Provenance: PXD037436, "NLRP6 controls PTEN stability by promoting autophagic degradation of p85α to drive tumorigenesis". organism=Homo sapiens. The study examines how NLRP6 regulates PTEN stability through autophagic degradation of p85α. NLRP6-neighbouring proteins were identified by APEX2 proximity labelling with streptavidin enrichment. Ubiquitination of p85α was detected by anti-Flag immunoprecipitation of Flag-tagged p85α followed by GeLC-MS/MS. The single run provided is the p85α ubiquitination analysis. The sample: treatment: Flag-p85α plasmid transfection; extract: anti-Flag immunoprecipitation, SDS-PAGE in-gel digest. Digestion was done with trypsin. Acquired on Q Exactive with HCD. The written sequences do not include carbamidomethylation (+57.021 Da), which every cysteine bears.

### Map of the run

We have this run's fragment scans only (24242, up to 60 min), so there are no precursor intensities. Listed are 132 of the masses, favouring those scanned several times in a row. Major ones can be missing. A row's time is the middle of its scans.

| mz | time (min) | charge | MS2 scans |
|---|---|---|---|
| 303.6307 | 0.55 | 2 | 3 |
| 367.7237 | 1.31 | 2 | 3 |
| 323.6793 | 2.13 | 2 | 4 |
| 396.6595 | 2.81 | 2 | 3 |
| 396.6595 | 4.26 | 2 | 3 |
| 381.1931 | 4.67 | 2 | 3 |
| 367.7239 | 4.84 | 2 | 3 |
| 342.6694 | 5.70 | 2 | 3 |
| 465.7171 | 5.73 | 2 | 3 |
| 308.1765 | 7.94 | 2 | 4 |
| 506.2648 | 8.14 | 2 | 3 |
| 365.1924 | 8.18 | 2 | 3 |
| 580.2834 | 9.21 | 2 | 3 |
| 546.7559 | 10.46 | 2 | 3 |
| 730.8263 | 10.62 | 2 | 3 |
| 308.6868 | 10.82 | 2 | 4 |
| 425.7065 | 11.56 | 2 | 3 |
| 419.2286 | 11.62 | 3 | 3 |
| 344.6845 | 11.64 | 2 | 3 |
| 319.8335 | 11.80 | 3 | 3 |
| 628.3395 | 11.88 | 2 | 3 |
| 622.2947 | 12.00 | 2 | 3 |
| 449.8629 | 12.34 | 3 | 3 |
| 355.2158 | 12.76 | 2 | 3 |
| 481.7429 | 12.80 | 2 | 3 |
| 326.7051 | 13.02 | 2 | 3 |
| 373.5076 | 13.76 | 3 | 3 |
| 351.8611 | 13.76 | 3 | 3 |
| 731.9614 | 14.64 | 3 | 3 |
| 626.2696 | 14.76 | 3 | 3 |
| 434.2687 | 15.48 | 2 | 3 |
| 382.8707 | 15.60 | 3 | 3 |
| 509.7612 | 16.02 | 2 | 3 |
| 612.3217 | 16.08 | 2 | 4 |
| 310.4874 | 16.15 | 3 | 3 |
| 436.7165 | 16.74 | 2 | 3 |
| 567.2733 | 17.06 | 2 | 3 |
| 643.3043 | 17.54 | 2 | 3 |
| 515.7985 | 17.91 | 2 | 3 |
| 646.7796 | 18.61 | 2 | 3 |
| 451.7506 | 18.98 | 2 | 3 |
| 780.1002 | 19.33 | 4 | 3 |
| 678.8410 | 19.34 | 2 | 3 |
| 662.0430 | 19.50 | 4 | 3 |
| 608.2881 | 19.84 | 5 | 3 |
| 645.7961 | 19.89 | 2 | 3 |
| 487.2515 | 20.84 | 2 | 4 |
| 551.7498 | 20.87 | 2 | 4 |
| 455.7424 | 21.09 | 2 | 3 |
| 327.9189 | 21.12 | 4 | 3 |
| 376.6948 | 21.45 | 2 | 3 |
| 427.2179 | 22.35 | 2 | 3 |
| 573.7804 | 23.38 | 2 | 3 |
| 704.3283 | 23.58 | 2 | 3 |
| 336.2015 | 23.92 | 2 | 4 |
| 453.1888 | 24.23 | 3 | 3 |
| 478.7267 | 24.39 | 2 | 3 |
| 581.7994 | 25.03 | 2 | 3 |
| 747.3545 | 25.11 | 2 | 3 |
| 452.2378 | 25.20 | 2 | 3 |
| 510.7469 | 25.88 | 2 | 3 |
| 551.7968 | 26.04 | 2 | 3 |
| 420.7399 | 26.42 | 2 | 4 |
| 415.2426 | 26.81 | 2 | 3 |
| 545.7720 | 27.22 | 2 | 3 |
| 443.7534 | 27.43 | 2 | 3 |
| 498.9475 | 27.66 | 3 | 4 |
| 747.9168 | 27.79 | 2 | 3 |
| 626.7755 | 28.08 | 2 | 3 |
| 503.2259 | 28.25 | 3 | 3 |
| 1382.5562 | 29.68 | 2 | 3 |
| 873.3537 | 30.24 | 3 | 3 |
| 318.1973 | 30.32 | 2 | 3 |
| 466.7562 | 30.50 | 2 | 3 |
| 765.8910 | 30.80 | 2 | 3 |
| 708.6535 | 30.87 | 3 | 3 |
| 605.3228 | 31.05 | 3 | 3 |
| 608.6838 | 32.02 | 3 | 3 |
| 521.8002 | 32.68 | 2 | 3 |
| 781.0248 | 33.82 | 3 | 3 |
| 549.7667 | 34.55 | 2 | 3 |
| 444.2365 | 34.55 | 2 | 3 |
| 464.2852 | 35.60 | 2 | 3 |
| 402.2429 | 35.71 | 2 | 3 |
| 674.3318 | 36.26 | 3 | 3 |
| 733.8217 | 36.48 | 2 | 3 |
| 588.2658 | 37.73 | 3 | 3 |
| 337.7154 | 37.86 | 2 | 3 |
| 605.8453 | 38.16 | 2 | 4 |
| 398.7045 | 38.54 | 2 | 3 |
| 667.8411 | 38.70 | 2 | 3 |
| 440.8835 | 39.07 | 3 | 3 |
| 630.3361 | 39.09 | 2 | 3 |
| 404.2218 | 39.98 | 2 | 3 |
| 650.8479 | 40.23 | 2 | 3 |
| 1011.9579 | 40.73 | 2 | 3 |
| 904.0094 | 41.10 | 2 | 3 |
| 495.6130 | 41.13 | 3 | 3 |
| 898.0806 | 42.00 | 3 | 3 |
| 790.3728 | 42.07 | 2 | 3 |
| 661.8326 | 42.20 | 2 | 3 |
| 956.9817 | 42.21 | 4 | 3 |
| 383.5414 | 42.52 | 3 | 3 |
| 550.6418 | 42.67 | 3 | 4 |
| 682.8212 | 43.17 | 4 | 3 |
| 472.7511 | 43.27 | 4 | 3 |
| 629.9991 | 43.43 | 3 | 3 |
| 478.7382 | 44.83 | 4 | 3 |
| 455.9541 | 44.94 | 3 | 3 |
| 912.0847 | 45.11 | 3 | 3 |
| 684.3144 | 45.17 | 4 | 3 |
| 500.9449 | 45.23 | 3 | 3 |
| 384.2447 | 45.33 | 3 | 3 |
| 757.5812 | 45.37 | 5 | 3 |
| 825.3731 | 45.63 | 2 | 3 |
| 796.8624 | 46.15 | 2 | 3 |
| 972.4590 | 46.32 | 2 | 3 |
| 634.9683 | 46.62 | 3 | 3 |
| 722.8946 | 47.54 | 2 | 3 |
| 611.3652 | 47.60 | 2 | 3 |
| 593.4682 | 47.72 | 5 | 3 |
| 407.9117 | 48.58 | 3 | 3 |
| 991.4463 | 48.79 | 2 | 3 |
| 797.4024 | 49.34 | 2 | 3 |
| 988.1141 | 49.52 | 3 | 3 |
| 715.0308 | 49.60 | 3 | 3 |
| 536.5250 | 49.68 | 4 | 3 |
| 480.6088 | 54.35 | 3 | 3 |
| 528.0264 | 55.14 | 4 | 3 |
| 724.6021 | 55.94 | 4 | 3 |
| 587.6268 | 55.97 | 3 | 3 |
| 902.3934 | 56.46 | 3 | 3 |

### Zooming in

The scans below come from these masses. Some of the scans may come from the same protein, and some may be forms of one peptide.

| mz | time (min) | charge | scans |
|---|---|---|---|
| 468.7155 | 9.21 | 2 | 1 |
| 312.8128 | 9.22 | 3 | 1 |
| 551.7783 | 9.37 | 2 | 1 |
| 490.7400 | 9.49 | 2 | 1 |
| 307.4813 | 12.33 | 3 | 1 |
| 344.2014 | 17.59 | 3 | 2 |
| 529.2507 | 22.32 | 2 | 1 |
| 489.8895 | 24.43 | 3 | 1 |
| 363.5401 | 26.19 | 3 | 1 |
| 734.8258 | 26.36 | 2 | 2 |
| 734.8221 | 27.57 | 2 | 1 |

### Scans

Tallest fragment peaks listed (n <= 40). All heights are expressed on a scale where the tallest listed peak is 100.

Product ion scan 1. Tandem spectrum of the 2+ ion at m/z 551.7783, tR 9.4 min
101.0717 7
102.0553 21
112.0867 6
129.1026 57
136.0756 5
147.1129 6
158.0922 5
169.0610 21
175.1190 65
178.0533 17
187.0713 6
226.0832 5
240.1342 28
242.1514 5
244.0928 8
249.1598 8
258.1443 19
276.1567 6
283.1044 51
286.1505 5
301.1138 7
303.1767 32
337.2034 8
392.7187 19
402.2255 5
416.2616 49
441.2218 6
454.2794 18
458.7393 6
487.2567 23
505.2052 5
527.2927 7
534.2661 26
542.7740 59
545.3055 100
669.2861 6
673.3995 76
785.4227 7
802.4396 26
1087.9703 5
Likeliest peptide: EGNEKEIQR
Est. probability: 99%
From: Phosphatidylinositol 3-kinase regulatory subunit alpha (PIK3R1, P27986)
Marked peaks: immonium Q (101.0717), a(1) (102.0553), immonium R-17 (112.0867), y(1)-17 (158.0922), b(2)-18 (169.0610), y(1) (175.1190), b(2) (187.0713), internal NE-18 (226.0832), internal EK-18 (240.1342), internal IQ (242.1514), internal NE (244.0928), internal EK (258.1443), b(3)-18 (283.1044), y(2)-17 (286.1505), b(3) (301.1138), y(2) (303.1767), y(5)(2+) (337.2034), y(6)-18(2+) (392.7187), y(3) (416.2616), y(8)(2+) (487.2567), y(4)-18 (527.2927), prec-18(2+) (542.7740), y(4) (545.3055), b(6)-18 (669.2861), y(5) (673.3995), y(6)-17 (785.4227), y(6) (802.4396)

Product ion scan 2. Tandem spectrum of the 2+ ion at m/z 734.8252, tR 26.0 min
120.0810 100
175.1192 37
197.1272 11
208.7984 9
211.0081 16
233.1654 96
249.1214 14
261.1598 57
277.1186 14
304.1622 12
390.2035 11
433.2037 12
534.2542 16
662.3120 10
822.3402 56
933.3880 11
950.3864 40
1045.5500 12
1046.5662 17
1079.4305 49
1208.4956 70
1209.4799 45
Likeliest peptide: IFEEQCQTQ[+0.9840]ER
Est. probability: 98%
From: Phosphatidylinositol 3-kinase regulatory subunit alpha (PIK3R1, P27986)
Marked peaks: immonium F (120.0810), y(1) (175.1192), a(2) (233.1654), internal FE-28 (249.1214), b(2) (261.1598), internal FE (277.1186), y(2) (304.1622), b(3) (390.2035), y(3) (433.2037), y(4) (534.2542), y(5) (662.3120), y(6) (822.3402), y(7)-17 (933.3880), y(7) (950.3864), y(8) (1079.4305), y(9) (1208.4956)

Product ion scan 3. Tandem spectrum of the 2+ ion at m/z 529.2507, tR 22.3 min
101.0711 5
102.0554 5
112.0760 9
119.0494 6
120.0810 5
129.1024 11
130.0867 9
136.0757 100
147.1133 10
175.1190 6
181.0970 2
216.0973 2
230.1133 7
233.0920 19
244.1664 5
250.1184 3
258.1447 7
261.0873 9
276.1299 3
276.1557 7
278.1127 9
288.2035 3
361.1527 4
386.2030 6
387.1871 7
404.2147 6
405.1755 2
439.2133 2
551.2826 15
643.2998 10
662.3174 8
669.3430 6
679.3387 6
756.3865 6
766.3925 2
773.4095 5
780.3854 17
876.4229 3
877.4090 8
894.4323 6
Likeliest peptide: YNTQFQEK
Est. probability: 99%
From: Phosphatidylinositol 3-kinase regulatory subunit alpha (PIK3R1, P27986)
Marked peaks: immonium Q (101.0711), immonium E (102.0554), immonium F (120.0810), y(1)-18 (129.1024), y(1)-17 (130.0867), immonium Y (136.0757), y(1) (147.1133), internal NT (216.0973), internal TQ (230.1133), a(2) (250.1184), y(2)-18 (258.1447), b(2)-17 (261.0873), y(2) (276.1557), b(2) (278.1127), b(3)-18 (361.1527), y(3)-18 (386.2030), y(3)-17 (387.1871), y(3) (404.2147), internal FQE (405.1755), y(4) (551.2826), y(5)-17 (662.3174), y(5) (679.3387), y(6) (780.3854), y(7)-18 (876.4229), y(7)-17 (877.4090), y(7) (894.4323)

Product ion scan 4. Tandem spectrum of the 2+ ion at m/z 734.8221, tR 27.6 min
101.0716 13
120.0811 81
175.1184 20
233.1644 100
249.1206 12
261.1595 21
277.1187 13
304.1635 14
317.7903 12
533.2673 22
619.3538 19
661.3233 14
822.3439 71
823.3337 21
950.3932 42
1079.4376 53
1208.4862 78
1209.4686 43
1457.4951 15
Same precursor as scan 2, but 2 min later. A modification may sit on another residue here, which would move the fragments between the two sites. The peaks in common include that scan's b(2), y(1), y(2), y(6), y(7), y(8) and y(9).
Likeliest peptide: IFEEQCQ[+0.9840]TQER
Est. probability: 80%
Other candidates: IFEEQ[+0.9840]CQTQER 15%
Too few site-determining ions to place the modification firmly.
From: Phosphatidylinositol 3-kinase regulatory subunit alpha (PIK3R1, P27986)
Marked peaks for the first candidate: immonium Q (101.0716), immonium F (120.0811), y(1) (175.1184), a(2) (233.1644), b(2) (261.1595), internal FE (277.1187), y(2) (304.1635), y(4) (533.2673), y(6) (822.3439), y(7) (950.3932), y(8) (1079.4376), y(9) (1208.4862)

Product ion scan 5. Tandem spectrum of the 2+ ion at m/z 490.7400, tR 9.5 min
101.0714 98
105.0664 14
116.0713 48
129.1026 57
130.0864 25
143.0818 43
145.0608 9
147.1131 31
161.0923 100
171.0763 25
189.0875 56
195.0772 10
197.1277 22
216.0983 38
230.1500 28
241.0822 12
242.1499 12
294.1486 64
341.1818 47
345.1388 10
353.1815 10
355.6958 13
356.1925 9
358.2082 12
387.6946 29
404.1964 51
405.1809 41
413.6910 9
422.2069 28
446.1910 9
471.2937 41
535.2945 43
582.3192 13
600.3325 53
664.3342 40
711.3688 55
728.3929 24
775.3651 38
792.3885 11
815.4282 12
Likeliest peptide: TSQEIQM[+15.9949]K
Est. probability: 50%
Other candidates: TSQELQM[+15.9949]K 50%
Leucine and isoleucine cannot be told apart here.
From: Phosphatidylinositol 3-kinase regulatory subunit alpha (PIK3R1, P27986) (or a close relative)
Marked peaks for the first candidate: immonium Q (101.0714), y(1)-18 (129.1026), y(1)-17 (130.0864), y(1) (147.1131), a(2) (161.0923), b(2)-18 (171.0763), b(2) (189.0875), internal SQ (216.0983), y(2)-64 (230.1500), internal IQ (242.1499), y(2) (294.1486), internal SQE (345.1388), y(3)-64 (358.2082), y(6)-18(2+) (387.6946), y(3)-18 (404.1964), y(3)-17 (405.1809), y(3) (422.2069), b(4) (446.1910), y(4)-64 (471.2937), y(4) (535.2945), y(5)-64 (600.3325), y(5) (664.3342), y(6)-64 (728.3929), y(6)-17 (775.3651), y(6) (792.3885), y(7)-64 (815.4282)

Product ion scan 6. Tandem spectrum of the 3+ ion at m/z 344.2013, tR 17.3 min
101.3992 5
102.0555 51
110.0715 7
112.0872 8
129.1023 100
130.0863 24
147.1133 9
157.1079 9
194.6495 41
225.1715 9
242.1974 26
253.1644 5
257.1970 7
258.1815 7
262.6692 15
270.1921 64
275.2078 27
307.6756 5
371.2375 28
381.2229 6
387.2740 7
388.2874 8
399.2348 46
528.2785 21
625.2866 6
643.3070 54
Likeliest peptide: RLEEDLKK
Est. probability: 99%
From: Phosphatidylinositol 3-kinase regulatory subunit alpha (PIK3R1, P27986)
Marked peaks: immonium E (102.0555), immonium R-17 (112.0872), y(1)-18 (129.1023), y(1)-17 (130.0863), y(1) (147.1133), y(3)(2+) (194.6495), a(2) (242.1974), b(2)-17 (253.1644), y(2)-18 (257.1970), y(2)-17 (258.1815), b(2) (270.1921), y(2) (275.2078), y(5)-18(2+) (307.6756), a(3) (371.2375), b(3)-18 (381.2229), y(3) (388.2874), b(3) (399.2348), b(4) (528.2785), b(5) (643.3070)

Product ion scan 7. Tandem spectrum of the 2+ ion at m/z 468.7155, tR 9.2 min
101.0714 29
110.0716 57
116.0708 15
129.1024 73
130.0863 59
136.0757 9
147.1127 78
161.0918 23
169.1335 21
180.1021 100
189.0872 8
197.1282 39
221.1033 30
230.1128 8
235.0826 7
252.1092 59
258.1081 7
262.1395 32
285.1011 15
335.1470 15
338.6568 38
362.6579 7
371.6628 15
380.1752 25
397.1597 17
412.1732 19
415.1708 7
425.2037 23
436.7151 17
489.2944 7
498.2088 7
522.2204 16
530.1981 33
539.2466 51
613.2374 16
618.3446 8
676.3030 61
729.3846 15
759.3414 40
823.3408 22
Likeliest peptide: IM[+15.9949]HNYDK
Est. probability: 99%
From: Phosphatidylinositol 3-kinase regulatory subunit alpha (PIK3R1, P27986)
Marked peaks: immonium H (110.0716), y(1)-18 (129.1024), y(1)-17 (130.0863), immonium Y (136.0757), y(1) (147.1127), b(2)-64 (197.1282), internal HN (252.1092), y(2) (262.1395), internal M[+15.9949]H (285.1011), y(5)(2+) (338.6568), b(3)-18 (380.1752), y(6)(2+) (412.1732), internal HNY (415.1708), y(3) (425.2037), prec-64(2+) (436.7151), y(4)-17 (522.2204), internal HNYD (530.1981), y(4) (539.2466), y(5) (676.3030), y(6)-64 (759.3414), y(6) (823.3408)

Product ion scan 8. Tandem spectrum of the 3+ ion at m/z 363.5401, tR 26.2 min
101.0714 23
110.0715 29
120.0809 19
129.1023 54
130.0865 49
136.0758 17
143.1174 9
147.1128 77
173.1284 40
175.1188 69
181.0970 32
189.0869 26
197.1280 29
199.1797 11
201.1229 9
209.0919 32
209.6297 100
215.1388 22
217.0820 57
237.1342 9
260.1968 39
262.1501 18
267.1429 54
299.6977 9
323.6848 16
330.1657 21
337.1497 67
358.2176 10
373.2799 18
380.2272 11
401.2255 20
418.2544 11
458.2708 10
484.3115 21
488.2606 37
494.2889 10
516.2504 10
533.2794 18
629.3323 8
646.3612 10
Likeliest peptide: ISEIIDSRR
Est. probability: 99%
From: Phosphatidylinositol 3-kinase regulatory subunit alpha (PIK3R1, P27986)
Marked peaks: a(2) (173.1284), y(1) (175.1188), b(2) (201.1229), y(3)(2+) (209.6297), y(4)(2+) (267.1429), y(5)(2+) (323.6848), b(3) (330.1657), y(6)(2+) (380.2272), y(3)-17 (401.2255), y(3) (418.2544), y(8)(2+) (488.2606), y(4)-17 (516.2504), y(4) (533.2794), y(5)-17 (629.3323), y(5) (646.3612)

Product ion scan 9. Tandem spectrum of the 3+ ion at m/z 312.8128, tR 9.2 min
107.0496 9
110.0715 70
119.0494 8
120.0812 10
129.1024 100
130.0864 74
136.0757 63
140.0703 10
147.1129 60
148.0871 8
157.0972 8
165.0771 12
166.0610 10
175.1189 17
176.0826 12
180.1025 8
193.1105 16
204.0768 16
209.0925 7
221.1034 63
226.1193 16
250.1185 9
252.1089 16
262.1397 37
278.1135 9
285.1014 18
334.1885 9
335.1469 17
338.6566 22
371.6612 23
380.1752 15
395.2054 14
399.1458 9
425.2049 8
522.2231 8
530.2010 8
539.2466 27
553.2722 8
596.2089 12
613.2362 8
The same neutral mass as scan 7, at another charge and at about the same time. Shared peaks include scan 7's y(1), y(2), y(3), y(4) and y(5)(2+).
Likeliest peptide: IM[+15.9949]HNYDK
Est. probability: 99%
From: Phosphatidylinositol 3-kinase regulatory subunit alpha (PIK3R1, P27986)
Marked peaks: immonium H (110.0715), y(1)-18 (129.1024), y(1)-17 (130.0864), immonium Y (136.0757), y(1) (147.1129), internal NY-28 (250.1185), internal HN (252.1089), y(2) (262.1397), internal NY (278.1135), internal M[+15.9949]H (285.1014), b(3)-64 (334.1885), y(5)(2+) (338.6566), b(3)-18 (380.1752), internal M[+15.9949]HN (399.1458), y(3) (425.2049), y(4)-17 (522.2231), internal HNYD (530.2010), y(4) (539.2466)

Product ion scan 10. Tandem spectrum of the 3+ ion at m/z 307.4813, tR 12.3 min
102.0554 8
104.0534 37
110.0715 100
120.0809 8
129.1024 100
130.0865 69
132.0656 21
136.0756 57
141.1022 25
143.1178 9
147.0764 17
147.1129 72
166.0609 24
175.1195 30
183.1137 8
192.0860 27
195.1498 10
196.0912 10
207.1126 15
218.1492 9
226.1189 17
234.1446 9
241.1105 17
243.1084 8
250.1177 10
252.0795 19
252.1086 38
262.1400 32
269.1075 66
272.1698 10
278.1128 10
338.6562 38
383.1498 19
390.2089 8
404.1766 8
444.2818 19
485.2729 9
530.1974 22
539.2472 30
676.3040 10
Relative to scan 7, this peptide measures about 15.99 Da lighter. Shared peaks include scan 7's y(1), y(2), y(4), y(5) and y(5)(2+). Shifted by that mass, divided by the ion's charge: scan 7's y(6)(2+) to 404.1766.
Likeliest peptide: IMHNYDK
Est. probability: 99%
From: Phosphatidylinositol 3-kinase regulatory subunit alpha (PIK3R1, P27986)
Marked peaks: immonium M (104.0534), immonium H (110.0715), y(1)-18 (129.1024), y(1)-17 (130.0865), immonium Y (136.0756), y(1) (147.1129), internal MH-28 (241.1105), internal NY-28 (250.1177), internal HN (252.1086), y(2) (262.1400), internal MH (269.1075), internal NY (278.1128), y(5)(2+) (338.6562), internal MHN (383.1498), y(6)(2+) (404.1766), internal HNYD (530.1974), y(4) (539.2472), y(5) (676.3040)

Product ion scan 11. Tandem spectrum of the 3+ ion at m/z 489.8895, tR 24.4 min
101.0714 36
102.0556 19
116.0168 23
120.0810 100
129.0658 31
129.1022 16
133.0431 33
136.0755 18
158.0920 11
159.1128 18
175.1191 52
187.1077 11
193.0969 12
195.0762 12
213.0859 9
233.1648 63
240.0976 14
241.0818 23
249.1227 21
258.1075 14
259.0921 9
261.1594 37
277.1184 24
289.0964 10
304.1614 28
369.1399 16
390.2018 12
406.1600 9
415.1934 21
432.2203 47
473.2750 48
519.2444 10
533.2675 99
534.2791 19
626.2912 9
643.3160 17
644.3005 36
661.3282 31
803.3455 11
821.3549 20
Against scan 2, this peptide measures about 0.99 Da lighter. Shared peaks include that scan's b(2), b(3), y(1) and y(2). Moved by the same mass: that scan's y(3) to 432.2203, y(4) to 533.2675, y(5) to 661.3282, y(6) to 821.3549.
Likeliest peptide: IFEEQCQTQER
Est. probability: 99%
From: Phosphatidylinositol 3-kinase regulatory subunit alpha (PIK3R1, P27986)
Marked peaks: immonium Q (101.0714), immonium E (102.0556), immonium F (120.0810), immonium C(cam) (133.0431), y(1)-17 (158.0920), y(1) (175.1191), a(2) (233.1648), internal EQ-18 (240.0976), internal EE-18 (241.0818), internal FE-28 (249.1227), internal EQ (258.1075), internal EE (259.0921), b(2) (261.1594), internal FE (277.1184), internal QC (289.0964), y(2) (304.1614), b(3) (390.2018), internal FEE (406.1600), y(3)-17 (415.1934), y(3) (432.2203), b(4) (519.2444), y(4) (533.2675), y(5)-18 (643.3160), y(5)-17 (644.3005), y(5) (661.3282), y(6)-18 (803.3455), y(6) (821.3549)

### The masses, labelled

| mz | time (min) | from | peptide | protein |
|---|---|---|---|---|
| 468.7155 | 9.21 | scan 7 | IM[+15.9949]HNYDK | PIK3R1 |
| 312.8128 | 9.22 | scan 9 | IM[+15.9949]HNYDK | PIK3R1 |
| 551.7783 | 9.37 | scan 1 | EGNEKEIQR | PIK3R1 |
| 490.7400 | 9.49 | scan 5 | TSQEIQM[+15.9949]K (I or L uncertain) | PIK3R1 (or a close relative) |
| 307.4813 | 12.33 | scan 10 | IMHNYDK | PIK3R1 |
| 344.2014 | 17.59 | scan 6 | RLEEDLKK | PIK3R1 |
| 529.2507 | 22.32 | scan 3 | YNTQFQEK | PIK3R1 |
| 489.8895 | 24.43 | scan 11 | IFEEQCQTQER | PIK3R1 |
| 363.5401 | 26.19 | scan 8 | ISEIIDSRR | PIK3R1 |
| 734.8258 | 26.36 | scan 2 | IFEEQCQTQ[+0.9840]ER | PIK3R1 |
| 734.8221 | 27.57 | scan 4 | IFEEQCQ[+0.9840]TQER (site uncertain) | PIK3R1 |

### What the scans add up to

- Scans 1, 2, 3, 4, 5, 6, 7, 8, 9, 10 and 11: 7 peptides of Phosphatidylinositol 3-kinase regulatory subunit alpha (PIK3R1, P27986). These scans cover residues 452-459, 473-480, 493-503, 515-530 and 535-551 of its 724 residues. 1 of the peptides could also come from a close relative.